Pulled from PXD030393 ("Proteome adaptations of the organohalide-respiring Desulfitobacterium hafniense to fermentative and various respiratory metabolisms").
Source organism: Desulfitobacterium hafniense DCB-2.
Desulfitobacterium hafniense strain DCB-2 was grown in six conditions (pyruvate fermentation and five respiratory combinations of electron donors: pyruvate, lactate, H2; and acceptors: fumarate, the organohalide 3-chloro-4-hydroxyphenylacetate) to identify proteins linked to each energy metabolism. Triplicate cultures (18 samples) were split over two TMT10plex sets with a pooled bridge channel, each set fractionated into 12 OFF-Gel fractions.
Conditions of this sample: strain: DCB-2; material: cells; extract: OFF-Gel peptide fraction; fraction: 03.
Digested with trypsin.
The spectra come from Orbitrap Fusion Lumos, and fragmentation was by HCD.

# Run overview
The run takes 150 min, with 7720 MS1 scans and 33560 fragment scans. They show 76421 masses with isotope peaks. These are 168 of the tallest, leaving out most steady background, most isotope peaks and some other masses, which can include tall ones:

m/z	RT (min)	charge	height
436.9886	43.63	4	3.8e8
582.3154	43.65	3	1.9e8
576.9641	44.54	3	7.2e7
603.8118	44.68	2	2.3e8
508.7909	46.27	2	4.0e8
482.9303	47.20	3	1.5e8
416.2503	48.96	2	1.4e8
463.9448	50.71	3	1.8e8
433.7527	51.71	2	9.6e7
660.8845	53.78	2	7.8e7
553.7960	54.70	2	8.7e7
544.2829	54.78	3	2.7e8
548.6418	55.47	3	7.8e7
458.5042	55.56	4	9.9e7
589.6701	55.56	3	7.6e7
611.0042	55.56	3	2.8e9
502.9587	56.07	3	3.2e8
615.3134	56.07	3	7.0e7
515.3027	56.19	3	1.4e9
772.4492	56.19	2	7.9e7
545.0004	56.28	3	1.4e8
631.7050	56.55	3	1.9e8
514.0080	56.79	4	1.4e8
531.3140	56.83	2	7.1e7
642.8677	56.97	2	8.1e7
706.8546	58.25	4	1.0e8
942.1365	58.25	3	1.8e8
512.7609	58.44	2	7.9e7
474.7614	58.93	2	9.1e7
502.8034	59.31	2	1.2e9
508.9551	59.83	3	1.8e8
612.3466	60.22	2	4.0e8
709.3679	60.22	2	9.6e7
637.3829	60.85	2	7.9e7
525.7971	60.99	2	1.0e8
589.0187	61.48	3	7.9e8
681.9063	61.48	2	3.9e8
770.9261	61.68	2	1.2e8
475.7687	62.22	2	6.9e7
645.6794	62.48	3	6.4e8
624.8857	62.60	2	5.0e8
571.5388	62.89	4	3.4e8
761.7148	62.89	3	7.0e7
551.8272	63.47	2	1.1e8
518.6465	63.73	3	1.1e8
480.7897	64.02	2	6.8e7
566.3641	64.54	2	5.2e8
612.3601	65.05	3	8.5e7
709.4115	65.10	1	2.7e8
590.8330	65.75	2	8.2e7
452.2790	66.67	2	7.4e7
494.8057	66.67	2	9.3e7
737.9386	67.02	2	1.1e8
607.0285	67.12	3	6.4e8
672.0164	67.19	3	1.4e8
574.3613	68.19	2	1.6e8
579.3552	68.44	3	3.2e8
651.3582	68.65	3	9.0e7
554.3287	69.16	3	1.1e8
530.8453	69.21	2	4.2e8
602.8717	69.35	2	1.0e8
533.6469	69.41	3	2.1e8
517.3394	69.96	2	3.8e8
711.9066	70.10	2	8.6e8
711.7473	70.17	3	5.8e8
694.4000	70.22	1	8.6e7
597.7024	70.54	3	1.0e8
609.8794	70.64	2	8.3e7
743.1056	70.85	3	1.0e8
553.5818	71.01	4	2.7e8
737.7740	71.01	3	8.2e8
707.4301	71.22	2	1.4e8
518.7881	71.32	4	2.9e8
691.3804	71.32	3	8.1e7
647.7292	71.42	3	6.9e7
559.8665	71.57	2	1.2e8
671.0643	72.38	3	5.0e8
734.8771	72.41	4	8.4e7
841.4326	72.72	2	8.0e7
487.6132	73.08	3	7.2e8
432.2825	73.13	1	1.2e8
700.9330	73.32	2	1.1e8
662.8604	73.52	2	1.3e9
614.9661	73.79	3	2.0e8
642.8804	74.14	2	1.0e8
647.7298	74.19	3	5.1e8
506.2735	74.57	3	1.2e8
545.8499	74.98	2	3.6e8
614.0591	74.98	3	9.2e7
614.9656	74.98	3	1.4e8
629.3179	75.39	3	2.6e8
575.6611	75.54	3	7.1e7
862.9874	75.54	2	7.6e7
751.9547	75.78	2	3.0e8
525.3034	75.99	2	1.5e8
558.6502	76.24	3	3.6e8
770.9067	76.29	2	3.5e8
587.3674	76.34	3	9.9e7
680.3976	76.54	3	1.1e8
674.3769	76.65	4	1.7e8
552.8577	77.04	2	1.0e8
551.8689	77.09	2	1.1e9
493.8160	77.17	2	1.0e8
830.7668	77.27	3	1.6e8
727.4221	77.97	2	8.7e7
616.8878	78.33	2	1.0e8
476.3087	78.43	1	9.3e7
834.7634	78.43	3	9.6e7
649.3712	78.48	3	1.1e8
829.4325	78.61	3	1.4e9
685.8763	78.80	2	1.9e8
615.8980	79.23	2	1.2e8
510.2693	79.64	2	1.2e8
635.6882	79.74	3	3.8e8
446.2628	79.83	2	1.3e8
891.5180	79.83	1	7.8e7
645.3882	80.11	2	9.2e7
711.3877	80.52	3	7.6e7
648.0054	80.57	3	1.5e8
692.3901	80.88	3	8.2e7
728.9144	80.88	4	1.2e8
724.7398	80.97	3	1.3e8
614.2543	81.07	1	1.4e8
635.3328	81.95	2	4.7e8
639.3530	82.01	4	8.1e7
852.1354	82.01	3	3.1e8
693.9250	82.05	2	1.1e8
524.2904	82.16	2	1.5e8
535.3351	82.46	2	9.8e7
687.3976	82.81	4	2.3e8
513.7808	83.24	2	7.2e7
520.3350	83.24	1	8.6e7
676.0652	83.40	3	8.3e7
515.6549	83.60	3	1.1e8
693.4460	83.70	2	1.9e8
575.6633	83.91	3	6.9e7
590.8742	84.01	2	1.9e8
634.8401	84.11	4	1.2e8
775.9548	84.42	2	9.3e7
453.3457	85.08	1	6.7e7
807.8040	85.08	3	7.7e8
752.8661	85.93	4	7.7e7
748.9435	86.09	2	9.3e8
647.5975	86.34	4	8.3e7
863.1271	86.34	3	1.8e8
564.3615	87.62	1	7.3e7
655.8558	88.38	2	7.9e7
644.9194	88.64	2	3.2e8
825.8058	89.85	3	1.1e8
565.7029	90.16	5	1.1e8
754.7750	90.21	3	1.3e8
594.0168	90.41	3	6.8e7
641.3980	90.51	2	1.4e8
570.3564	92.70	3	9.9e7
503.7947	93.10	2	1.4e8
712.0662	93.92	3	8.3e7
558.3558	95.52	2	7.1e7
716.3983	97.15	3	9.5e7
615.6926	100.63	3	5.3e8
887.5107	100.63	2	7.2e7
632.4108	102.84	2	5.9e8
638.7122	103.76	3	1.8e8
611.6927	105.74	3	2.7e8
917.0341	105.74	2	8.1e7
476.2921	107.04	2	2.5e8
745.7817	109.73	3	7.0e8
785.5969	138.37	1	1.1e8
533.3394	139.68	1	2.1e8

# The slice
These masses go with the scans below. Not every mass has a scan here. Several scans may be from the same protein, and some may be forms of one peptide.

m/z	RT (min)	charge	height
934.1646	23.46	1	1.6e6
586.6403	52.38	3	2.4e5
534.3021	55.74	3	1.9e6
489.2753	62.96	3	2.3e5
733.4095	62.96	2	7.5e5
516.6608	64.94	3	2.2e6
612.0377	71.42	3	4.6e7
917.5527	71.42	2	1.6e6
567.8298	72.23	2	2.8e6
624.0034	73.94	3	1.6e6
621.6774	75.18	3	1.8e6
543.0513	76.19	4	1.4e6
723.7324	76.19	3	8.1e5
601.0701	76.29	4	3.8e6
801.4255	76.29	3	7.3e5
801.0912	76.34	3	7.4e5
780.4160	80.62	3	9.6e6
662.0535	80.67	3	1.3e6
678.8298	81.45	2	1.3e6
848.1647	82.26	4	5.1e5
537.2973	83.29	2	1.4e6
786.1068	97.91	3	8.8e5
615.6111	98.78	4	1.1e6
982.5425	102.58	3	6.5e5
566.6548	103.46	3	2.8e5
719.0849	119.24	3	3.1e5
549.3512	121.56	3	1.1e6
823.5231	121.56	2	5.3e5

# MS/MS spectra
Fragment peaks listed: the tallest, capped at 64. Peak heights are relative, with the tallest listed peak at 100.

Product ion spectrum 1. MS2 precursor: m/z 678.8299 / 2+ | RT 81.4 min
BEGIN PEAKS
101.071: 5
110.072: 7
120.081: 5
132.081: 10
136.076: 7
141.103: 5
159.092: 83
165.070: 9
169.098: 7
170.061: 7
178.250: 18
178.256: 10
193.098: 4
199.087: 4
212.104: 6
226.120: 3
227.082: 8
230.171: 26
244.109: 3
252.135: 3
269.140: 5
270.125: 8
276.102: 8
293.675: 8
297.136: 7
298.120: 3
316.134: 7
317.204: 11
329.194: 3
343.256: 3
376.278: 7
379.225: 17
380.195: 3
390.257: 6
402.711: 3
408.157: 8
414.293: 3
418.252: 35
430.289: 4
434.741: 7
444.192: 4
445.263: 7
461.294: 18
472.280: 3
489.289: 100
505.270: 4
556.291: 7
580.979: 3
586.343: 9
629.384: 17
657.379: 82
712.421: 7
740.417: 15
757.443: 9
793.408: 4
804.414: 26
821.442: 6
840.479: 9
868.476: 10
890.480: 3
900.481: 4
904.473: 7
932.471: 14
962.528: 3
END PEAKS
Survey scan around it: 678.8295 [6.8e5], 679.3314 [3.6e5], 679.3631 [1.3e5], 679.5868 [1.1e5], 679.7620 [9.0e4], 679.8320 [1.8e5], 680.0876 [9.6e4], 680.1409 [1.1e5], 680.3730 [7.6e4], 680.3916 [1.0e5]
Peak annotations: 317.204: b1, 418.252: b2, 489.289: b3, 586.343: b4, 657.379: b5, 804.414: b6, 932.471: b7, 740.417: b6-CH4SO, 868.476: b7-CH4SO, 390.257: a2, 461.294: a3, 629.384: a5, 141.103: internal AP-CO, 169.098: internal AP, 244.109: internal WG, 276.102: internal M(ox)Q, 316.134: internal PAM(ox), 444.192: internal PAM(ox)Q, 101.071: imm. Q, 136.076: imm. Y, 159.092: imm. W, 230.171: whole tag
Possible identities:
#1 (tmt)-STAPAM(ox)QWGY (high, 99%)
Protein: Small ribosomal subunit protein uS12 (rpsL, B8G1W1)

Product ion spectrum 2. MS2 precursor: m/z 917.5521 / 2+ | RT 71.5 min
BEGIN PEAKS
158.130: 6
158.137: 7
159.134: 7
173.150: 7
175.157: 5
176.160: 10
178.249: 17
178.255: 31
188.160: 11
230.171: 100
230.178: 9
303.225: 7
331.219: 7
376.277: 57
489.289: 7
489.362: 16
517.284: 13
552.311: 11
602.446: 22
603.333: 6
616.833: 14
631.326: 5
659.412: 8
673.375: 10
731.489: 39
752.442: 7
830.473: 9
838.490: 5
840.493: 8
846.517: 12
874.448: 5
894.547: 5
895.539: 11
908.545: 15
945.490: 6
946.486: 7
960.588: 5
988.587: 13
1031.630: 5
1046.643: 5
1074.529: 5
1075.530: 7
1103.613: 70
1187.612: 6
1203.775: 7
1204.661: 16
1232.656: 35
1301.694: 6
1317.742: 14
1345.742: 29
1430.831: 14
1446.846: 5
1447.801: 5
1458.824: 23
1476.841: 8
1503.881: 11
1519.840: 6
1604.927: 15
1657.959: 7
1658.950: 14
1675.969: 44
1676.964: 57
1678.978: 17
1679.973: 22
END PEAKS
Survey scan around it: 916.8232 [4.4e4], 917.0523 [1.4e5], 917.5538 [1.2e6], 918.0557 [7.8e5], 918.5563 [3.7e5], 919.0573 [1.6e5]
Peak annotations: 376.277: y1, 489.362: y2, 602.446: y3, 731.489: y4, 846.517: y5, 1203.775: y6, 659.412: y7^2+, 1503.881: y9, 752.442: y9^2+, 331.219: b1, 517.284: b3, 631.326: b4, 988.587: b5, 1103.613: b6, 552.311: b6^2+, 1232.656: b7, 616.833: b7^2+, 1345.742: b8, 673.375: b8^2+, 1458.824: b9, 303.225: a1, 489.289: a3, 603.333: a4, 960.588: a5, 1204.661: a7, 1317.742: a8, 1430.831: a9, 908.545: precursor-H2O^2+, 230.171: whole tag
Possible identities:
#1 (tmt)-TGENK(tmt)DELLK(tmt) (high, 99%)
Protein: GTPase Era (era, B8FUL0)

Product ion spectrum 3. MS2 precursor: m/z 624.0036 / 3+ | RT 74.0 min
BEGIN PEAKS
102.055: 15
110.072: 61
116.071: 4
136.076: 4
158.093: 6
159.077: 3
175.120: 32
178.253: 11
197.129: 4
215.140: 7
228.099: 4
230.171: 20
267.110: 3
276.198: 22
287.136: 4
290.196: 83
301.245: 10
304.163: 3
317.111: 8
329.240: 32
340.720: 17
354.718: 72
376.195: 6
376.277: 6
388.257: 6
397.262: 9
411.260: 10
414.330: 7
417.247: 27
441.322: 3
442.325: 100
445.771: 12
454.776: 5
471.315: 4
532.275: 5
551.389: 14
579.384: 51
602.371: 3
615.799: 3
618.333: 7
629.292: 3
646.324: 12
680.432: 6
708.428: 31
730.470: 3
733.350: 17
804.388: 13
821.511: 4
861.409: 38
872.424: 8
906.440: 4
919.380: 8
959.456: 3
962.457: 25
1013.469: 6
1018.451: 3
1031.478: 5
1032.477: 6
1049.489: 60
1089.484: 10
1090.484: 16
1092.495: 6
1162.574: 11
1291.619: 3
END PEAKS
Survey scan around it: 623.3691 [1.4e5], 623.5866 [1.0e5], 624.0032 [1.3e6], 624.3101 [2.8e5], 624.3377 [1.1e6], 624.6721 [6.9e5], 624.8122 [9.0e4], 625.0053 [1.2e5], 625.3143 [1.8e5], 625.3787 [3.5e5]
Peak annotations: 175.120: y1, 304.163: y2, 417.247: y3, 532.275: y4, 646.324: y5, 733.350: y6, 804.388: y7, 861.409: y8, 962.457: y9, 1049.489: y10, 1162.574: y11, 1291.619: y12, 329.240: b1, 442.325: b2, 579.384: b3, 290.196: b3^2+, 708.428: b4, 354.718: b4^2+, 821.511: b5, 411.260: b5^2+, 454.776: b6^2+, 158.093: y1-NH3, 287.136: y2-NH3, 629.292: y5-NH3, 1031.478: y10-H2O, 445.771: b6-H2O^2+, 301.245: a1, 414.330: a2, 551.389: a3, 680.432: a4, 618.333: precursor-NH3^3+, 159.077: internal TG, 267.110: internal HE, 317.111: internal SND, 102.055: imm. E, 110.072: imm. H, 230.171: whole tag, 1032.477: y10-H2O 13C
Possible identities:
#1 (tmt)-VLHEISTGASNDLER (high, 99%)
Protein: ATP-dependent zinc metalloprotease FtsH (ftsH, B8FZD0)

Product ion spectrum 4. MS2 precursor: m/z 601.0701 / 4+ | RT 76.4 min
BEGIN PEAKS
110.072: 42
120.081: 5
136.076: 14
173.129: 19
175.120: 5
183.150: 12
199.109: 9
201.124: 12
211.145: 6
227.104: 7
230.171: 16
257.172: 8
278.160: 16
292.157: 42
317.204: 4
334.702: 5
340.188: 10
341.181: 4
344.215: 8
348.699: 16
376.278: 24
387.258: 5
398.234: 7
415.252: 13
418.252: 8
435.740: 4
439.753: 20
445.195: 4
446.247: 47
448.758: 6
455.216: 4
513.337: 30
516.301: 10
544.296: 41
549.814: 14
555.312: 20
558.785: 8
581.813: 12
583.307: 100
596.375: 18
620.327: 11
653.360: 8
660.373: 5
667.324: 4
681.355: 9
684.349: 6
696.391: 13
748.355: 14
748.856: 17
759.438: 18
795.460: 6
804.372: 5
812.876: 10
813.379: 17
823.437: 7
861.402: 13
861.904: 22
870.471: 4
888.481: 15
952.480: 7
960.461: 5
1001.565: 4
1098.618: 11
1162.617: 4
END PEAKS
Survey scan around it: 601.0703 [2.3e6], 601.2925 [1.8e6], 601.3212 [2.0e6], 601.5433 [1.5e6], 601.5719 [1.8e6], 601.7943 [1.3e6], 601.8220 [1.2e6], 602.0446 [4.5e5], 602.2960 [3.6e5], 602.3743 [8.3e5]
Peak annotations: 376.278: y1, 513.337: y2, 257.172: y2^2+, 660.373: y3, 823.437: y4, 952.480: y5, 1162.617: y7, 581.813: y7^2+, 317.204: b1, 446.247: b2, 583.307: b3, 292.157: b3^2+, 696.391: b4, 348.699: b4^2+, 795.460: b5, 398.234: b5^2+, 448.758: b6^2+, 620.327: b9^2+, 596.375: y3-CH4SO, 759.438: y4-CH4SO, 888.481: y5-CH4SO, 1001.565: y6-CH4SO, 1098.618: y7-CH4SO, 549.814: y7-CH4SO^2+, 439.753: b6-H2O^2+, 418.252: a2, 555.312: a3, 173.129: internal VT-CO, 183.150: internal PI-CO, 201.124: internal VT, 211.145: internal PI, 340.188: internal PIE, 445.195: internal TVED, 455.216: internal EDPI, 110.072: imm. H, 136.076: imm. Y, 230.171: whole tag
Possible identities:
#1 (tmt)-SEHIVTVEDPIEYM(ox)HK(tmt) (high, 99%)
Protein: Twitching motility protein (Dhaf_3527, B8FQ84)

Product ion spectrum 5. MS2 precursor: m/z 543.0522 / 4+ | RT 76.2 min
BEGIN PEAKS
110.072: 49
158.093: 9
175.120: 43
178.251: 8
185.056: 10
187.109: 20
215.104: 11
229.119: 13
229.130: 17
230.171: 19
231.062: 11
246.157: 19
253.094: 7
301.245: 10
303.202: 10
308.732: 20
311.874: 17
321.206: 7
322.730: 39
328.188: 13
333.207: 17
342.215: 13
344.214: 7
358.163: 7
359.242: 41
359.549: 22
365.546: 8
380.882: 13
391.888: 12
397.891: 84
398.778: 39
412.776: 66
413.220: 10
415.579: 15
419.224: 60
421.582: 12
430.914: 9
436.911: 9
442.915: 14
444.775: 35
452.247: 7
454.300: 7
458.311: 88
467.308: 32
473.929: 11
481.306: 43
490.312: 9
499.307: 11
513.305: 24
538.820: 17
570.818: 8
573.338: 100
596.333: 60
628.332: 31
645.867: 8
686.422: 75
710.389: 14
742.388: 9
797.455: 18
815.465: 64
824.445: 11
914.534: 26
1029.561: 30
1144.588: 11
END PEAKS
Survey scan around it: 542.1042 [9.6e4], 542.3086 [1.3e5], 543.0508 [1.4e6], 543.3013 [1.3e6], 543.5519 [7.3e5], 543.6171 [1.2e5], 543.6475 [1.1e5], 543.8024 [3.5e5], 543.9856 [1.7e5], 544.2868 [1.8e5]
Peak annotations: 175.120: y1, 246.157: y2, 359.242: y3, 458.311: y4, 573.338: y5, 686.422: y6, 815.465: y7, 914.534: y8, 1029.561: y9, 1144.588: y10, 322.730: b2^2+, 444.775: b4^2+, 513.305: b5^2+, 570.818: b6^2+, 380.882: b6^3+, 628.332: b7^2+, 419.224: b7^3+, 452.247: b8^3+, 742.388: b9^2+, 158.093: y1-NH3, 229.130: y2-NH3, 342.215: y3-NH3, 797.455: y7-H2O, 187.109: internal DV-CO, 215.104: internal DV, 229.119: internal VE, 231.062: internal N(deam)D, 253.094: internal HN(deam), 328.188: internal LDV, 358.163: internal ELD, 110.072: imm. H, 230.171: whole tag
Possible identities:
#1 (tmt)-GK(tmt)PM(ox)HN(deam)DVELDVLAR (fairly high, 85%)
#2 (tmt)-GK(tmt)P(ox)MHN(deam)DVELDVLAR (very low, 15%)
The doubt is over which residue is modified.
Protein: ATP-dependent zinc metalloprotease FtsH (ftsH, B8FZD0)

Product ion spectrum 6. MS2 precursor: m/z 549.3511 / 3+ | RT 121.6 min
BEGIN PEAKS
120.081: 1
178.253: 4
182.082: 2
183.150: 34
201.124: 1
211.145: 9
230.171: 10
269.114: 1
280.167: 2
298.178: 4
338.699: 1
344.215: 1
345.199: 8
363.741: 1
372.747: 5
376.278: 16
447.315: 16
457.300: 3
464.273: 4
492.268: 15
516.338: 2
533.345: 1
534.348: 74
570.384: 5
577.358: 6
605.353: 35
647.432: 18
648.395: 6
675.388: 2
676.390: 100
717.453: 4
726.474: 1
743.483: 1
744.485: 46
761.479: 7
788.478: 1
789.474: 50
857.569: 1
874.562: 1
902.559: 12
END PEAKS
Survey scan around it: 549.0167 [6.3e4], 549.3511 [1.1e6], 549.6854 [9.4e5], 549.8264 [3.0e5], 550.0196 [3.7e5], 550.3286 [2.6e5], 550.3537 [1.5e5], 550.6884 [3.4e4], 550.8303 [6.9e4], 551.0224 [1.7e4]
Peak annotations: 376.278: y1, 447.315: y2, 534.348: y3, 647.432: y4, 744.485: y5, 372.747: y5^2+, 857.569: y6, 345.199: b1, 492.268: b2, 605.353: b3, 676.390: b4, 789.474: b5, 902.559: b6, 516.338: y3-H2O, 726.474: y5-H2O, 363.741: y5-H2O^2+, 464.273: a2, 577.358: a3, 648.395: a4, 761.479: a5, 874.562: a6, 183.150: internal LP-CO, 201.124: internal IS, 211.145: internal LP, 280.167: internal PIS-H2O, 298.178: internal PIS, 120.081: imm. F, 230.171: whole tag
Possible identities:
#1 (tmt)-DFLAILPISAK(tmt) (high, 99%)
Protein: GTPase Era (era, B8FUL0)

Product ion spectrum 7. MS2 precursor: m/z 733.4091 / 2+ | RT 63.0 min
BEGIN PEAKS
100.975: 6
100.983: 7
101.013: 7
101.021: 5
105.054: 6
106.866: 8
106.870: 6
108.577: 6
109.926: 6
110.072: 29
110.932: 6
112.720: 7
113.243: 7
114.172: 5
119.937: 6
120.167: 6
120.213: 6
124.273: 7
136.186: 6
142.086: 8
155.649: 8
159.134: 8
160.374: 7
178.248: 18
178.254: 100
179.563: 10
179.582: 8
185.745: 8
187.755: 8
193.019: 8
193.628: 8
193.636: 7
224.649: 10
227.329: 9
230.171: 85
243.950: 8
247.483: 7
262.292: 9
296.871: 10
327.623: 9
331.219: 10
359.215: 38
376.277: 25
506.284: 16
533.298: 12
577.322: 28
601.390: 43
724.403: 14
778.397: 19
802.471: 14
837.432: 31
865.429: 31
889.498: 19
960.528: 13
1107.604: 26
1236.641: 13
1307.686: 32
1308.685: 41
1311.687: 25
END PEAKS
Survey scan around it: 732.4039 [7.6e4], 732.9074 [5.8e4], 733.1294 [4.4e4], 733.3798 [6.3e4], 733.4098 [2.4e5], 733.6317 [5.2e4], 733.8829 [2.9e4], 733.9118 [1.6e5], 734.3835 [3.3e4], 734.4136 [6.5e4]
Peak annotations: 376.277: y1, 601.390: y3, 802.471: y6, 889.498: y7, 960.528: y8, 1107.604: y9, 359.215: b1, 506.284: b2, 577.322: b3, 778.397: b6, 865.429: b7, 331.219: a1, 837.432: a7, 724.403: precursor-H2O^2+, 230.171: whole tag
Possible identities:
#1 (tmt)-Q(deam)FASGGSPQK(tmt) (high, 99%)
Protein: Small ribosomal subunit protein uS12 (rpsL, B8G1W1)

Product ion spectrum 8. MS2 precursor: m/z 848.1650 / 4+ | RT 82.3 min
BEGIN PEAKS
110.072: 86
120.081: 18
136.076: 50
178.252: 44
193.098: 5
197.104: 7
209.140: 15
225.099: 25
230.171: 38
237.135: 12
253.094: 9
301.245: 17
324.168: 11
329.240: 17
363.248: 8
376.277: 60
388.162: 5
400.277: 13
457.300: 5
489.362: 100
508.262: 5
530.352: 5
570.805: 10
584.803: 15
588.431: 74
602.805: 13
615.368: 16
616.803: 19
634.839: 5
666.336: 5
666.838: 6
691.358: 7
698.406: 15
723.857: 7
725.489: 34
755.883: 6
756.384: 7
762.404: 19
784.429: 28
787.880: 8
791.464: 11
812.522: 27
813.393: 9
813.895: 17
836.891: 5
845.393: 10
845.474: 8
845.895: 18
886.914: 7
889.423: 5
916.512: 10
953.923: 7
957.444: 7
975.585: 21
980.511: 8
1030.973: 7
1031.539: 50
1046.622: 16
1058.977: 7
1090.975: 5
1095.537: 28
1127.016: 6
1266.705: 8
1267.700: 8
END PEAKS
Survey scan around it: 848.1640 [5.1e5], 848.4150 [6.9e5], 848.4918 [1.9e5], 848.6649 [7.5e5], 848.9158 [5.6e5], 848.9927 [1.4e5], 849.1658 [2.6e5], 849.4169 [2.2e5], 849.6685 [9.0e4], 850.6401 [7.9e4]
Peak annotations: 376.277: y1, 489.362: y2, 588.431: y3, 725.489: y4, 363.248: y4^2+, 812.522: y5, 975.585: y6, 1046.622: y7, 1266.705: y9, 329.240: b1, 400.277: b2, 457.300: b3, 615.368: b5, 762.404: b6, 980.511: b8, 1095.537: b9, 616.803: b10^2+, 666.336: b11^2+, 787.880: b13^2+, 845.393: b14^2+, 1090.975: b19^2+, 698.406: b6-CH4SO, 845.474: b7-CH4SO, 916.512: b8-CH4SO, 1031.539: b9-CH4SO, 953.923: b16-NH3^2+, 301.245: a1, 197.104: internal SH-CO, 209.140: internal HV-CO, 225.099: internal SH, 237.135: internal HV, 253.094: internal DH, 324.168: internal SHV, 388.162: internal YSH, 110.072: imm. H, 120.081: imm. F, 136.076: imm. Y, 230.171: whole tag, 666.838: b11^2+ 13C, 845.895: b14^2+ 13C, 1267.700: y9 13C
Possible identities:
#1 (tmt)-VAGTGM(ox)FADHVNEDM(ox)SAEGYAYSHVIK(tmt) (high, 99%)
Protein: Sigma54 specific transcriptional regulator, Fis family (Dhaf_2964, B8FYR4)

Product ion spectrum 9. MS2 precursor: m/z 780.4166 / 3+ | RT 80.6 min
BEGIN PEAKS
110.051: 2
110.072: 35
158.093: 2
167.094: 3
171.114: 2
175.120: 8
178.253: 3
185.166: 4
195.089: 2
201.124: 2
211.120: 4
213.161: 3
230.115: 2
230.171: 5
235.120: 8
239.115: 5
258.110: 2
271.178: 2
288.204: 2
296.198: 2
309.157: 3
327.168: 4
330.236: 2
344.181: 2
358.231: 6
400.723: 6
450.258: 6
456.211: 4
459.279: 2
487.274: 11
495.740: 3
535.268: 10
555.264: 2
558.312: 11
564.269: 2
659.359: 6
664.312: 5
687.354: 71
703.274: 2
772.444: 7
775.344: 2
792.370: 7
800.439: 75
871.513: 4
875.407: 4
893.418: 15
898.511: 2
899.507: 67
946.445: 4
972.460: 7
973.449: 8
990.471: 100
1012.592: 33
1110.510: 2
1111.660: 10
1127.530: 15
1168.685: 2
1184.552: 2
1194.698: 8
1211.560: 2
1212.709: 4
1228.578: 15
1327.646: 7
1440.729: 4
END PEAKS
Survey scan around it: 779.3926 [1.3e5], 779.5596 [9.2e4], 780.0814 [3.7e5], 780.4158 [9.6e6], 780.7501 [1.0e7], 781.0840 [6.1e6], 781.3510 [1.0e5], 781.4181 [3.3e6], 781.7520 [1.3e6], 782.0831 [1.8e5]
Peak annotations: 175.120: y1, 288.204: y2, 535.268: y4, 664.312: y5, 792.370: y6, 893.418: y7, 990.471: y8, 495.740: y8^2+, 1127.530: y9, 564.269: y9^2+, 1228.578: y10, 1327.646: y11, 1440.729: y12, 358.231: b1, 487.274: b2, 558.312: b3, 687.354: b4, 800.439: b5, 899.507: b6, 1012.592: b7, 1111.660: b8, 1212.709: b9, 158.093: y1-NH3, 271.178: y2-NH3, 775.344: y6-NH3, 875.407: y7-H2O, 972.460: y8-H2O, 973.449: y8-NH3, 1110.510: y9-NH3, 555.264: y9-H2O^2+, 1211.560: y10-NH3, 1194.698: b9-H2O, 330.236: a1, 459.279: a2, 659.359: a4, 772.444: a5, 871.513: a6, 185.166: internal IV-CO, 201.124: internal VT, 211.120: internal TH-CO, 213.161: internal IV, 230.115: internal TQ, 235.120: internal HP, 239.115: internal TH, 258.110: internal QE, 309.157: internal PTQ-H2O, 327.168: internal PTQ, 456.211: internal PTQE, 703.274: internal PTQESC(cam), 110.072: imm. H, 230.171: whole tag
Possible identities:
#1 (tmt)-QEAEIVLVTHPTQESC(cam)LR (high, 99%)
Protein: Homoserine dehydrogenase (Dhaf_2479, B8FU93)

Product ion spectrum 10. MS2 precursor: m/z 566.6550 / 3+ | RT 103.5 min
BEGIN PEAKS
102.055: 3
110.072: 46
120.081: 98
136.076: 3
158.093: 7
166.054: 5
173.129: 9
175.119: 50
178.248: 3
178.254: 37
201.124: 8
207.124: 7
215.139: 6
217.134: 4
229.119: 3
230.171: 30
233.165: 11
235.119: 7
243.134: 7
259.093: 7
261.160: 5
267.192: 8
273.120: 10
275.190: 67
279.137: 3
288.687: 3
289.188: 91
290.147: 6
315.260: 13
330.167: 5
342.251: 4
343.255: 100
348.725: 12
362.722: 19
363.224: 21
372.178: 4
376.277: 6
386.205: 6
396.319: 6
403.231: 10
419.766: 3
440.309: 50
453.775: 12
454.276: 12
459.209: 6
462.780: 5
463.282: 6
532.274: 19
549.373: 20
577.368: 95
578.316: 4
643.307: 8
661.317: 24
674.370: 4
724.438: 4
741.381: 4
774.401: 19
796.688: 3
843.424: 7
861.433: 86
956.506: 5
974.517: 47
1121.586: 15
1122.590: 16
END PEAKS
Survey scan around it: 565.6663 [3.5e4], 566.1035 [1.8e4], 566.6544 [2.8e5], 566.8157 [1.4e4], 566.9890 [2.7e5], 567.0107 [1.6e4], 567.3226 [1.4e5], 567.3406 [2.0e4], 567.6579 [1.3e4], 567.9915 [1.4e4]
Peak annotations: 175.119: y1, 290.147: y2, 403.231: y3, 532.274: y4, 661.317: y5, 774.401: y6, 861.433: y7, 974.517: y8, 1121.586: y9, 343.255: b1, 440.309: b2, 577.368: b3, 289.188: b3^2+, 724.438: b4, 362.722: b4^2+, 462.780: b6^2+, 158.093: y1-NH3, 273.120: y2-NH3, 386.205: y3-NH3, 643.307: y5-H2O, 843.424: y7-H2O, 956.506: y8-H2O, 453.775: b6-H2O^2+, 315.260: a1, 549.373: a3, 173.129: internal LS-CO, 201.124: internal LS, 207.124: internal PH-CO, 215.139: internal LE-CO, 229.119: internal LD, 233.165: internal FL-CO, 235.119: internal PH, 243.134: internal LE, 259.093: internal EE, 261.160: internal FL, 330.167: internal SLE, 372.178: internal LEE, 459.209: internal SLEE, 102.055: imm. E, 110.072: imm. H, 120.081: imm. F, 230.171: whole tag, 454.276: b6-H2O^2+ 13C, 1122.590: y9 13C
Possible identities:
#1 (tmt)-LPHFLSLEELDR (high, 99%)
Protein: Tyrosine recombinase XerC (xerC, B8FRH1)

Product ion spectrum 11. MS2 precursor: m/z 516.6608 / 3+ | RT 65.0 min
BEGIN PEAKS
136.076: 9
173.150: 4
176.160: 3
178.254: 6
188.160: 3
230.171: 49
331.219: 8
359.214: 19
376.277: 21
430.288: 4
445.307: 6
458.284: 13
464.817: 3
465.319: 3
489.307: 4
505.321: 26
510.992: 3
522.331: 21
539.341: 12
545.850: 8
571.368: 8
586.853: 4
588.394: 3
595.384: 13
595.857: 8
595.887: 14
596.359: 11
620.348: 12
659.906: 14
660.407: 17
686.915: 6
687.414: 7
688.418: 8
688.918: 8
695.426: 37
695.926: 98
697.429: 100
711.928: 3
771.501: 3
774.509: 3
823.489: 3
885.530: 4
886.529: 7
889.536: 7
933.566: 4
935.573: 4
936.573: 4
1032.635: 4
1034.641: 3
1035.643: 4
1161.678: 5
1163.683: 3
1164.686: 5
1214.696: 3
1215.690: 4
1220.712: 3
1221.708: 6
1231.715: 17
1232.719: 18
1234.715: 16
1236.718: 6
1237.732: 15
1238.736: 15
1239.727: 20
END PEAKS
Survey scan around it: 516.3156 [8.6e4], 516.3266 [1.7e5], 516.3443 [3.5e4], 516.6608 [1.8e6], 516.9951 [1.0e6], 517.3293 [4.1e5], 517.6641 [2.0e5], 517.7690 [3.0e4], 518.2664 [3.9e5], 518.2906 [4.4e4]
Peak annotations: 376.277: y1, 505.321: y2, 620.348: y3, 489.307: y4^2+, 545.850: y5^2+, 595.384: y6^2+, 359.214: b1, 458.284: b2, 571.368: b3, 464.817: b4^2+, 522.331: b5^2+, 586.853: b6^2+, 331.219: a1, 430.288: a2, 230.171: whole tag, 465.319: b4^2+ 13C, 595.887: y6^2+ 13C
Possible identities:
#1 (tmt)-EVLK(tmt)DEK(tmt) (high, 99%)
Protein: RQC P-site tRNA stabilizing factor (rqcP, B8FZC2)

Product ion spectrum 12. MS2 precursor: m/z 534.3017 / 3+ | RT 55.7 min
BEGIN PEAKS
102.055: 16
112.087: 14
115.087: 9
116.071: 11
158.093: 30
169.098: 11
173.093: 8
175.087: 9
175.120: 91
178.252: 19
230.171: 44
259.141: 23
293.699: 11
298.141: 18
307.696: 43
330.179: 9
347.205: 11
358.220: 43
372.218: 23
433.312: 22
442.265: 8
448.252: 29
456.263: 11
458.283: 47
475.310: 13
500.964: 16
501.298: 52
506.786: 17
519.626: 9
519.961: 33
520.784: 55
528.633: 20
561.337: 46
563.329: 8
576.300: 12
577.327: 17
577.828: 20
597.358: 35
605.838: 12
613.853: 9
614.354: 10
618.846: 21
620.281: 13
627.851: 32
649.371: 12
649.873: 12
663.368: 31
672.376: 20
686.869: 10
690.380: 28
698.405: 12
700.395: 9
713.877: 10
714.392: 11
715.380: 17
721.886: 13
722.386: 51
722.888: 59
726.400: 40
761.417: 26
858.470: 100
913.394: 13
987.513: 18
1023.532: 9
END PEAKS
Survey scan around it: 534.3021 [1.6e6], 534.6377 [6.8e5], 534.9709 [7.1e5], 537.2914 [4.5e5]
Peak annotations: 175.120: y1, 347.205: y3, 448.252: y4, 561.337: y5, 690.380: y6, 761.417: y7, 858.470: y8, 987.513: y9, 458.283: b1, 307.696: b2^2+, 372.218: b3^2+, 456.263: b5^2+, 520.784: b6^2+, 577.327: b7^2+, 627.851: b8^2+, 663.368: b9^2+, 158.093: y1-NH3, 259.141: y2-NH3, 330.179: y3-NH3, 672.376: y6-H2O, 597.358: b2-NH3, 726.400: b3-NH3, 1023.532: b6-NH3, 618.846: b8-H2O^2+, 169.098: internal PA, 173.093: internal TA, 298.141: internal EPA, 102.055: imm. E, 112.087: imm. R-NH3, 230.171: whole tag, 577.828: b7^2+ 13C
Possible identities:
#1 (tmt)-K(succ)REPAEITATR (fairly high, 90%)
Protein: DUF3786 domain-containing protein (Dhaf_1269, B8G1B1)

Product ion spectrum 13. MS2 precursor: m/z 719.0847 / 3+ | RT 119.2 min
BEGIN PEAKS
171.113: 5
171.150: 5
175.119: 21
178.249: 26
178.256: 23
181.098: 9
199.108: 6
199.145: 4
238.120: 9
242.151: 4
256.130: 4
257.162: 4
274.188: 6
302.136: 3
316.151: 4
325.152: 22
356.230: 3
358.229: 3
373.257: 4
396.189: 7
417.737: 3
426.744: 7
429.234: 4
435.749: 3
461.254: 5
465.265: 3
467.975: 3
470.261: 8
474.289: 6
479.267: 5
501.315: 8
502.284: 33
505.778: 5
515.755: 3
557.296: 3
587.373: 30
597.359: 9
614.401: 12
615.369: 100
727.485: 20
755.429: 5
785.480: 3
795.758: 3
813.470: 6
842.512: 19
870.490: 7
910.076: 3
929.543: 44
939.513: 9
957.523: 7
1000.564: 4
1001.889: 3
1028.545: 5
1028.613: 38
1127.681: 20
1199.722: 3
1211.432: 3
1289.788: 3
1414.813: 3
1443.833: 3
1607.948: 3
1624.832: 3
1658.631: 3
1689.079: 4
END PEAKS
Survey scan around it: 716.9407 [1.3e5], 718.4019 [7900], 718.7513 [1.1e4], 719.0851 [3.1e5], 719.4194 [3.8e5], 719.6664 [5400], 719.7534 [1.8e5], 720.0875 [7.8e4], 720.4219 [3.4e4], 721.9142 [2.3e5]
Peak annotations: 175.119: y1, 274.188: y2, 373.257: y3, 501.315: y4, 614.401: y5, 727.485: y6, 842.512: y7, 929.543: y8, 1028.613: y9, 1127.681: y10, 1443.833: y14, 358.229: b2, 502.284: b4, 615.369: b5, 813.470: b7, 870.490: b8, 957.523: b9, 257.162: y2-NH3, 356.230: y3-NH3, 597.359: b5-H2O, 939.513: b9-H2O, 474.289: a4, 587.373: a5, 785.480: a7, 171.113: internal AV, 171.150: internal VV-CO, 181.098: internal PT-H2O, 199.108: internal PT, 199.145: internal VV, 238.120: internal PTG-H2O, 242.151: internal IQ, 256.130: internal PTG, 302.136: internal VSD, 316.151: internal SDI, 429.234: internal SDII, 470.261: internal DIIQ
Possible identities:
#1 (tmt)-GAGSLPTGSAVVSDIIQVVR (high, 99%)
Protein: Homoserine dehydrogenase (Dhaf_2479, B8FU93)

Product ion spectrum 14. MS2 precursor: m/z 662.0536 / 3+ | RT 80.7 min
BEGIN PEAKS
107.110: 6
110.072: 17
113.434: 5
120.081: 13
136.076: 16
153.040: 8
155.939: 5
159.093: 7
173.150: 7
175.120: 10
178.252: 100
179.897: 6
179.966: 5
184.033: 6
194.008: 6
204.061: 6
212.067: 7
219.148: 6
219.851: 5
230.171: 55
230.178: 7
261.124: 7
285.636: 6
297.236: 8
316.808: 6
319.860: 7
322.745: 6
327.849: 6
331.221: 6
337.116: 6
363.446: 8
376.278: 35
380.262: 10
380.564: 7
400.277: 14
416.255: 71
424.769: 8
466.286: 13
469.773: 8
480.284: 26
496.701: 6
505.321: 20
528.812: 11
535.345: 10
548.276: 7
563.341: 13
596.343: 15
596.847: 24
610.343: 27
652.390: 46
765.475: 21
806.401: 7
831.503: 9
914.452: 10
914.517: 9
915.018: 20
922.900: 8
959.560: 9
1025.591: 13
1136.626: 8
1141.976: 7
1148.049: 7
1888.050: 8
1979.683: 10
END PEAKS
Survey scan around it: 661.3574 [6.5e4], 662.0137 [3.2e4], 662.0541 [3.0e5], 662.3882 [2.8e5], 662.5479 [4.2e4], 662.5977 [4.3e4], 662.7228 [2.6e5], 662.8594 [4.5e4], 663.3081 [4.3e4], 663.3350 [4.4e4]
Peak annotations: 376.278: y1, 505.321: y2, 652.390: y3, 765.475: y4, 1025.591: y6, 831.503: b3, 416.255: b3^2+, 959.560: b4, 480.284: b4^2+, 528.812: b5^2+, 610.343: b6^2+, 1136.626: y7-NH3, 120.081: imm. F, 136.076: imm. Y, 230.171: whole tag
Possible identities:
#1 (tmt)-K(tmt)EDQPYIFEK(tmt) (high, 99%)
Protein: histidine kinase (Dhaf_4693, B8FXT8)

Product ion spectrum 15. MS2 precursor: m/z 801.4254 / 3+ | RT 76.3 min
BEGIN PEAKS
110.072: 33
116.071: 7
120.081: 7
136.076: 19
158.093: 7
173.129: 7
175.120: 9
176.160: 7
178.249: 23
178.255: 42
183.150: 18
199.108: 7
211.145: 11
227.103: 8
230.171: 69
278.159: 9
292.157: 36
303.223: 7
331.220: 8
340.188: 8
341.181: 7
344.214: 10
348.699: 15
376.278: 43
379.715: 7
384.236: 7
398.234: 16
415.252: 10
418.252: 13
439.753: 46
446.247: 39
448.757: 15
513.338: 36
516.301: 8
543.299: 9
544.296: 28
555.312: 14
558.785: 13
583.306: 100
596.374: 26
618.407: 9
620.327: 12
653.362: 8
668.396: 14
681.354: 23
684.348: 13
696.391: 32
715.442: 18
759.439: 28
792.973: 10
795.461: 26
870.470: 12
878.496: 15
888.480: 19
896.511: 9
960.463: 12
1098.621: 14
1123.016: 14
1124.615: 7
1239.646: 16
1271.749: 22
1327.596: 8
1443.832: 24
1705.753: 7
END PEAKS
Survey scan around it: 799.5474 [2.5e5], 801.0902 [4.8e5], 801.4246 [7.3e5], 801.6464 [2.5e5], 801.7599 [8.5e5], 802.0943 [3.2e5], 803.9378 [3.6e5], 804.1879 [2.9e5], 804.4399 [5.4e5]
Peak annotations: 376.278: y1, 513.338: y2, 446.247: b2, 583.306: b3, 292.157: b3^2+, 696.391: b4, 348.699: b4^2+, 795.461: b5, 398.234: b5^2+, 896.511: b6, 448.757: b6^2+, 1124.615: b8, 1239.646: b9, 620.327: b9^2+, 596.374: y3-CH4SO, 759.439: y4-CH4SO, 888.480: y5-CH4SO, 1098.621: y7-CH4SO, 878.496: b6-H2O, 439.753: b6-H2O^2+, 418.252: a2, 555.312: a3, 668.396: a4, 183.150: internal PI-CO, 211.145: internal PI, 340.188: internal PIE, 110.072: imm. H, 136.076: imm. Y, 230.171: whole tag
Possible identities:
#1 (tmt)-SEHIVTVEDPIEYM(ox)HK(tmt) at M+1 (fairly high, 90%)
#2 (tmt)-SEHIVTVEDP(ox)IEYMHK(tmt) at M+1 (very low, 10%)
The doubt is over which residue is modified.
Protein: Twitching motility protein (Dhaf_3527, B8FQ84)

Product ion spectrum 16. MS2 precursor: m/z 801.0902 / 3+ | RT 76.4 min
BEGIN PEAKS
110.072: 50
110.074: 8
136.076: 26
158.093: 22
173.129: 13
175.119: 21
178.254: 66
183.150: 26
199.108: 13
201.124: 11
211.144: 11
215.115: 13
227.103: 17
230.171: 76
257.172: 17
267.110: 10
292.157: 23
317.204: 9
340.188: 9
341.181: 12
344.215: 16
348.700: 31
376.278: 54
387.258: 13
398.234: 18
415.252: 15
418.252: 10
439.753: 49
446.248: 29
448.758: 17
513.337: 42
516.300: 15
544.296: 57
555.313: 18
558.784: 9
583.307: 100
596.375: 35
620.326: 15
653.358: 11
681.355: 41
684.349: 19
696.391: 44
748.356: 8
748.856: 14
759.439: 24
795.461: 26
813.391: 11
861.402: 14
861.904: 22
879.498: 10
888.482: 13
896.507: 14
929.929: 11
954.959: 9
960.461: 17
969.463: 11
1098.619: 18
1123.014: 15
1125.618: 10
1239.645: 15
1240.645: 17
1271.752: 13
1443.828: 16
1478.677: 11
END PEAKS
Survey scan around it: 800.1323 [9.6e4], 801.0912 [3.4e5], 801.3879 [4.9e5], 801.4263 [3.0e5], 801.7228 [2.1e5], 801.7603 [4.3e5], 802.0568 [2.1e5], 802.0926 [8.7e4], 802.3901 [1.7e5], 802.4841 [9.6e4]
Same neutral mass as scan 4, at another charge and at about the same time. Shared peaks include that scan's b4^2+, b5, b5^2+, b6^2+, b9^2+, y1, y2 and y2^2+.
Peak annotations: 376.278: y1, 513.337: y2, 257.172: y2^2+, 317.204: b1, 446.248: b2, 583.307: b3, 292.157: b3^2+, 696.391: b4, 348.700: b4^2+, 795.461: b5, 398.234: b5^2+, 896.507: b6, 448.758: b6^2+, 1239.645: b9, 620.326: b9^2+, 596.375: y3-CH4SO, 759.439: y4-CH4SO, 888.482: y5-CH4SO, 1098.619: y7-CH4SO, 439.753: b6-H2O^2+, 418.252: a2, 555.313: a3, 173.129: internal VT-CO, 183.150: internal PI-CO, 201.124: internal VT, 211.144: internal PI, 267.110: internal EH, 340.188: internal PIE, 110.072: imm. H, 136.076: imm. Y, 230.171: whole tag, 1240.645: b9 13C
Possible identities:
#1 (tmt)-SEHIVTVEDPIEYM(ox)HK(tmt) (high, 99%)
Protein: Twitching motility protein (Dhaf_3527, B8FQ84)

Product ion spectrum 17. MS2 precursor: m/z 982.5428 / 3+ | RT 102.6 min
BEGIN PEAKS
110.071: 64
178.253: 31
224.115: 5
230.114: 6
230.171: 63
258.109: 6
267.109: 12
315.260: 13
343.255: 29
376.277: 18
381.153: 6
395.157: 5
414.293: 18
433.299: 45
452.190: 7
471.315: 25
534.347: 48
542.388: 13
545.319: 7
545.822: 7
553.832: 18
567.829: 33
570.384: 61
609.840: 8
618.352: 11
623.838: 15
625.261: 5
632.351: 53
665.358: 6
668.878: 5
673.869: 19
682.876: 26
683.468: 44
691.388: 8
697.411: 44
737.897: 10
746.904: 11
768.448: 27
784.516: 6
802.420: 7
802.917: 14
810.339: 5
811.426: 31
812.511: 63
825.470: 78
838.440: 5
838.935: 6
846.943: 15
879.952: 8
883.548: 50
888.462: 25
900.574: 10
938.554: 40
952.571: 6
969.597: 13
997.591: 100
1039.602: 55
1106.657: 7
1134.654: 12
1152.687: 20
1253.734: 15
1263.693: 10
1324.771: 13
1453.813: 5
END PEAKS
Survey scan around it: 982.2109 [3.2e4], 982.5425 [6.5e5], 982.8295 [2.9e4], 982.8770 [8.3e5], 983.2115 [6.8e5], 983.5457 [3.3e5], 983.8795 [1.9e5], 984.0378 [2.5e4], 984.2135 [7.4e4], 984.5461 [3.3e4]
Peak annotations: 376.277: y1, 433.299: y2, 534.347: y3, 697.411: y4, 768.448: y5, 825.470: y6, 938.554: y7, 1039.602: y8, 1152.687: y9, 1253.734: y10, 1324.771: y11, 1453.813: y12, 343.255: b1, 414.293: b2, 471.315: b3, 570.384: b4, 683.468: b5, 812.511: b6, 883.548: b7, 997.591: b8, 1134.654: b9, 567.829: b9^2+, 1263.693: b10, 632.351: b10^2+, 682.876: b11^2+, 746.904: b12^2+, 811.426: b13^2+, 846.943: b14^2+, 623.838: b10-NH3^2+, 673.869: b11-H2O^2+, 737.897: b12-H2O^2+, 802.420: b13-H2O^2+, 802.917: b13-NH3^2+, 888.462: b15-H2O^2+, 315.260: a1, 542.388: a4, 784.516: a6, 969.597: a8, 1106.657: a9, 230.114: internal TQ, 258.109: internal QE, 267.109: internal HE, 381.153: internal NHE, 452.190: internal EANH, 110.071: imm. H, 230.171: whole tag
Possible identities:
#1 (tmt)-IAGVLEANHETQEATLTLGAYTGK(tmt) (high, 99%)
Protein: ResB family protein (Dhaf_3358, B8G2M6)

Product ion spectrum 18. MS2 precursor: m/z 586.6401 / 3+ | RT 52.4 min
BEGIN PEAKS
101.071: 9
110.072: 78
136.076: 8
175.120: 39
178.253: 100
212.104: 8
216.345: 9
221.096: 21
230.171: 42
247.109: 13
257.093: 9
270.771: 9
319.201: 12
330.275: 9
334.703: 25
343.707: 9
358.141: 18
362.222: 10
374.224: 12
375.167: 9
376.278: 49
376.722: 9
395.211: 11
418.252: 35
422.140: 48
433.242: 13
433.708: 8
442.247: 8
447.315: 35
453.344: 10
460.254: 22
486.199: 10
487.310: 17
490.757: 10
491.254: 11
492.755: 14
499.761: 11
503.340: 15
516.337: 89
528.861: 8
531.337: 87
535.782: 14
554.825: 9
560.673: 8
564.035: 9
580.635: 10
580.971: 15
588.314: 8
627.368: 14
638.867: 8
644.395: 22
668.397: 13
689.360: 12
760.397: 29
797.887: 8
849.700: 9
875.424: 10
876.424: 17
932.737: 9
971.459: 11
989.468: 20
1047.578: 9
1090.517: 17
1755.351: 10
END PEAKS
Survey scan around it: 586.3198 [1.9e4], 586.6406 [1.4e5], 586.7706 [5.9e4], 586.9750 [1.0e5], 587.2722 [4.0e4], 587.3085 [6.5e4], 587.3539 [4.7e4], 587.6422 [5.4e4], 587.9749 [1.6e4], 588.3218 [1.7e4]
Peak annotations: 175.120: y1, 460.254: y4, 588.314: y5, 689.360: y6, 760.397: y7, 875.424: y8, 989.468: y9, 1090.517: y10, 418.252: b2, 531.337: b3, 668.397: b4, 334.703: b4^2+, 442.247: b6^2+, 499.761: b7^2+, 971.459: y9-H2O, 433.242: b6-H2O^2+, 490.757: b7-H2O^2+, 503.340: a3, 580.635: precursor-H2O^3+, 101.071: imm. Q, 110.072: imm. H, 230.171: whole tag, 491.254: b7-H2O^2+ 13C, 580.971: precursor-H2O^3+ 13C
Possible identities:
#1 (tmt)-STLHTNDATQAVDR (high, 99%)
Protein: Twitching motility protein (Dhaf_3527, B8FQ84)

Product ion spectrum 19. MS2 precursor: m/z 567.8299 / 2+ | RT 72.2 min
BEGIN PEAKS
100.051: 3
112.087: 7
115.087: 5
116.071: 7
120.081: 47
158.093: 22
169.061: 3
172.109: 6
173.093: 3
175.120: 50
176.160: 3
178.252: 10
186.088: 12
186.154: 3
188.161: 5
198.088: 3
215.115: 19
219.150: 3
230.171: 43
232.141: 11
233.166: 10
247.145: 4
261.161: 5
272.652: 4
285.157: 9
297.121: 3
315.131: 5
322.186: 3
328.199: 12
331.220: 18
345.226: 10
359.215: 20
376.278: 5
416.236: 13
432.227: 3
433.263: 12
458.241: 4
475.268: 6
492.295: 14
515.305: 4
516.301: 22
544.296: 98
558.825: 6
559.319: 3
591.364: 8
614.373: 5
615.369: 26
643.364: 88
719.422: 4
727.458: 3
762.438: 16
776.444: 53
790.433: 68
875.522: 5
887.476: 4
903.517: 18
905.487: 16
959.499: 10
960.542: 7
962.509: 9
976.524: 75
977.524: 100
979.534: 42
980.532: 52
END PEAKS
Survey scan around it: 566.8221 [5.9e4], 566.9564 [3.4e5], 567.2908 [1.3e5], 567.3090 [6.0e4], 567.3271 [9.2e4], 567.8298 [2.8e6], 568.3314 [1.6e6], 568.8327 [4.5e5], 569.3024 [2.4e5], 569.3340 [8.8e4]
Peak annotations: 175.120: y1, 232.141: y2, 345.226: y3, 492.295: y4, 591.364: y5, 719.422: y6, 776.444: y7, 359.215: b1, 416.236: b2, 544.296: b3, 643.364: b4, 790.433: b5, 903.517: b6, 960.542: b7, 158.093: y1-NH3, 215.115: y2-NH3, 328.199: y3-NH3, 475.268: y4-NH3, 331.220: a1, 516.301: a3, 615.369: a4, 762.438: a5, 875.522: a6, 558.825: precursor-H2O^2+, 559.319: precursor-NH3^2+, 186.088: internal GQ, 219.150: internal VF-CO, 233.166: internal FL-CO, 247.145: internal VF, 261.161: internal FL, 285.157: internal GQV, 432.227: internal GQVF, 112.087: imm. R-NH3, 120.081: imm. F, 230.171: whole tag
Possible identities:
#1 (tmt)-EGQVFLGR (high, 99%)
Protein: ATP-dependent zinc metalloprotease FtsH (ftsH, B8FZD0)

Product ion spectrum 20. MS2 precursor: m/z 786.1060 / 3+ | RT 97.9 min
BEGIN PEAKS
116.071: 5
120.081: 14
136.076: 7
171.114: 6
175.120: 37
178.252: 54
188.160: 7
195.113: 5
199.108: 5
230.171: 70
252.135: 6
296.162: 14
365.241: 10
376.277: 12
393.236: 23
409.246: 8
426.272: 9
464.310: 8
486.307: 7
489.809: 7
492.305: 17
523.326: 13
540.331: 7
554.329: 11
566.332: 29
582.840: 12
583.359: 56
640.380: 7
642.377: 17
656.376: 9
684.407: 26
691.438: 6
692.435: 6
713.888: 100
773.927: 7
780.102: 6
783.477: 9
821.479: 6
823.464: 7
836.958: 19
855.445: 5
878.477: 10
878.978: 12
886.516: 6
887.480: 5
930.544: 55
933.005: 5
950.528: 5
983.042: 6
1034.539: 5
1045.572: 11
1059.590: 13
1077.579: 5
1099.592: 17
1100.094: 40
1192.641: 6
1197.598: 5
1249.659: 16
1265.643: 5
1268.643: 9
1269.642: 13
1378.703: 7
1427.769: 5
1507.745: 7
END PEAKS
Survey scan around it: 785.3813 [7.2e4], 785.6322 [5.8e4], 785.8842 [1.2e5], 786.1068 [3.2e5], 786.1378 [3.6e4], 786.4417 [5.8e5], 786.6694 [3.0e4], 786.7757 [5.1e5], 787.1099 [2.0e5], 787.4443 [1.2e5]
Peak annotations: 175.120: y1, 486.307: y4, 583.359: y5, 684.407: y6, 783.477: y7, 930.544: y8, 1045.572: y9, 1192.641: y10, 1249.659: y11, 1378.703: y12, 1507.745: y13, 933.005: y14^2+, 393.236: b1, 492.305: b2, 489.809: b4^2+, 554.329: b5^2+, 582.840: b6^2+, 656.376: b7^2+, 713.888: b8^2+, 836.958: b10^2+, 887.480: b11^2+, 566.332: y5-NH3, 878.477: b11-H2O^2+, 365.241: a1, 464.310: a2, 780.102: precursor-H2O^3+, 171.114: internal TP-CO, 195.113: internal PP, 199.108: internal TP, 296.162: internal TPP, 409.246: internal PPTI, 120.081: imm. F, 136.076: imm. Y, 230.171: whole tag, 878.978: b11-H2O^2+ 13C
Possible identities:
#1 (tmt)-YVK(tmt)EEGFDFVTPPTIR (high, 99%)
Protein: Flavin-dependent thymidylate synthase (thyX, B8G1U4)

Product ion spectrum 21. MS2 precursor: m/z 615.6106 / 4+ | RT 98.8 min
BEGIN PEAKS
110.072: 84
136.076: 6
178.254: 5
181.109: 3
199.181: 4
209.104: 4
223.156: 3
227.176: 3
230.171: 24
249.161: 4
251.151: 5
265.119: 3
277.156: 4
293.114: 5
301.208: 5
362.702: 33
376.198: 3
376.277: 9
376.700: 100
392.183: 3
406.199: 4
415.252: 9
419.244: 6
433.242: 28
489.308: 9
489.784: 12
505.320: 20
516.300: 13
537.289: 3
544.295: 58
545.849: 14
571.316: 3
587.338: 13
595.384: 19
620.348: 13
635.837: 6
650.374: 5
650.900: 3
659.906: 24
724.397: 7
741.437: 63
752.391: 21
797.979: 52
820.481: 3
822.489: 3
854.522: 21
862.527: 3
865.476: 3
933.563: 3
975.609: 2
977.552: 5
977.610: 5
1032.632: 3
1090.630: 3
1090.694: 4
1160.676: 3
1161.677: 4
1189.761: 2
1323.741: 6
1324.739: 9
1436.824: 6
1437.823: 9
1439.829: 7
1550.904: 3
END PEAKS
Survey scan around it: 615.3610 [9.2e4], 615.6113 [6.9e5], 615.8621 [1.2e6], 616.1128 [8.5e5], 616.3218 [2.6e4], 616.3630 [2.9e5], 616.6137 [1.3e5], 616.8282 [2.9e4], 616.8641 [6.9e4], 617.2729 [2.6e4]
Compared with scan 11, this peptide measures about 911.45 Da heavier. Shared peaks include that scan's y1, y2, y3, y4^2+, y5^2+ and y6^2+.
Peak annotations: 376.277: y1, 505.320: y2, 620.348: y3, 977.610: y4, 489.308: y4^2+, 1090.694: y5, 545.849: y5^2+, 1189.761: y6, 595.384: y6^2+, 659.906: y7^2+, 741.437: y8^2+, 797.979: y9^2+, 854.522: y10^2+, 301.208: b1, 415.252: b2, 544.295: b3, 752.391: b5, 376.700: b5^2+, 865.476: b6, 433.242: b6^2+, 489.784: b7^2+, 571.316: b8^2+, 635.837: b9^2+, 650.900: y7-H2O^2+, 516.300: a3, 724.397: a5, 820.481: precursor^3+, 181.109: internal AH-CO, 199.181: internal LL-CO, 209.104: internal AH, 223.156: internal HL-CO, 227.176: internal LL, 249.161: internal LY-CO, 251.151: internal HL, 265.119: internal YE-CO, 277.156: internal LY, 293.114: internal YE, 392.183: internal YEV, 406.199: internal LYE, 110.072: imm. H, 136.076: imm. Y, 230.171: whole tag
Possible identities:
#1 (tmt)-ANEAHLLYEVLK(tmt)DEK(tmt) (high, 99%)
Protein: RQC P-site tRNA stabilizing factor (rqcP, B8FZC2)

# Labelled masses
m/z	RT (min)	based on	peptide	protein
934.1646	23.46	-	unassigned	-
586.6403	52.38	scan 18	(tmt)-STLHTNDATQAVDR	Twitching motility protein (B8FQ84)
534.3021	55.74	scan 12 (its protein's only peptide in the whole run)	(tmt)-K(succ)REPAEITATR	DUF3786 domain-containing protein (B8G1B1) (rests on one peptide)
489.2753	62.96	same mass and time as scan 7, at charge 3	(tmt)-Q(deam)FASGGSPQK(tmt)	rpsL
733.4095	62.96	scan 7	(tmt)-Q(deam)FASGGSPQK(tmt)	rpsL
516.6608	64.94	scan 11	(tmt)-EVLK(tmt)DEK(tmt)	rqcP
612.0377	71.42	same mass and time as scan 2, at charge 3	(tmt)-TGENK(tmt)DELLK(tmt)	era
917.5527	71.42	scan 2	(tmt)-TGENK(tmt)DELLK(tmt)	era
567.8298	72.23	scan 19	(tmt)-EGQVFLGR	ftsH
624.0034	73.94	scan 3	(tmt)-VLHEISTGASNDLER	ftsH
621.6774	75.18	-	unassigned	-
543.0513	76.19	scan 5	(tmt)-GK(tmt)PM(ox)HN(deam)DVELDVLAR (site uncertain)	ftsH
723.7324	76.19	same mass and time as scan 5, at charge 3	(tmt)-GK(tmt)PM(ox)HN(deam)DVELDVLAR (site uncertain)	ftsH
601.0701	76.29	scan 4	(tmt)-SEHIVTVEDPIEYM(ox)HK(tmt)	Twitching motility protein (B8FQ84)
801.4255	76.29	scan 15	(tmt)-SEHIVTVEDPIEYM(ox)HK(tmt) at M+1 (site uncertain)	Twitching motility protein (B8FQ84)
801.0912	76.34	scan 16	(tmt)-SEHIVTVEDPIEYM(ox)HK(tmt)	Twitching motility protein (B8FQ84)
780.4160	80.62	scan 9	(tmt)-QEAEIVLVTHPTQESC(cam)LR	Homoserine dehydrogenase (B8FU93)
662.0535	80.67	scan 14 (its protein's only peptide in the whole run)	(tmt)-K(tmt)EDQPYIFEK(tmt)	histidine kinase (B8FXT8) (rests on one peptide)
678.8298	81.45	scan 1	(tmt)-STAPAM(ox)QWGY	rpsL
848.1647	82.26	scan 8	(tmt)-VAGTGM(ox)FADHVNEDM(ox)SAEGYAYSHVIK(tmt)	Sigma54 specific transcriptional regulator, Fis family (B8FYR4)
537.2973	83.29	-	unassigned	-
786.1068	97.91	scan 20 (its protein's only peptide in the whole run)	(tmt)-YVK(tmt)EEGFDFVTPPTIR	thyX (rests on one peptide)
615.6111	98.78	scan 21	(tmt)-ANEAHLLYEVLK(tmt)DEK(tmt)	rqcP
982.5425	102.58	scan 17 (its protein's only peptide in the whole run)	(tmt)-IAGVLEANHETQEATLTLGAYTGK(tmt)	ResB family protein (B8G2M6) (rests on one peptide)
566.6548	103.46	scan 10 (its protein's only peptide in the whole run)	(tmt)-LPHFLSLEELDR	xerC (rests on one peptide)
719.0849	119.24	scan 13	(tmt)-GAGSLPTGSAVVSDIIQVVR	Homoserine dehydrogenase (B8FU93)
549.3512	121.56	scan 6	(tmt)-DFLAILPISAK(tmt)	era
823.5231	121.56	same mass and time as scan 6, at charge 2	(tmt)-DFLAILPISAK(tmt)	era

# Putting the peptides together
- Scans 1 and 7: 2 peptides of Small ribosomal subunit protein uS12 (rpsL, B8G1W1). These scans cover residues 19-28 and 35-44 of its 140 residues.
- Scans 2 and 6: 2 peptides of GTPase Era (era, B8FUL0). These scans cover residues 150-170 of its 303 residues.
- Scans 3, 5 and 19: 3 peptides of ATP-dependent zinc metalloprotease FtsH (ftsH, B8FZD0). These scans cover residues 342-356, 484-498 and 525-532 of its 657 residues.
- Scans 4, 15, 16 and 18: 2 peptides of Twitching motility protein (Dhaf_3527, B8FQ84). These scans cover residues 152-167 and 226-239 of its 344 residues.
- Scans 9 and 13: 2 peptides of Homoserine dehydrogenase (Dhaf_2479, B8FU93). These scans cover residues 299-318 and 386-403 of its 431 residues.
- Scans 11 and 21: 2 peptides of RQC P-site tRNA stabilizing factor (rqcP, B8FZC2). These scans cover residues 69-83 of its 90 residues.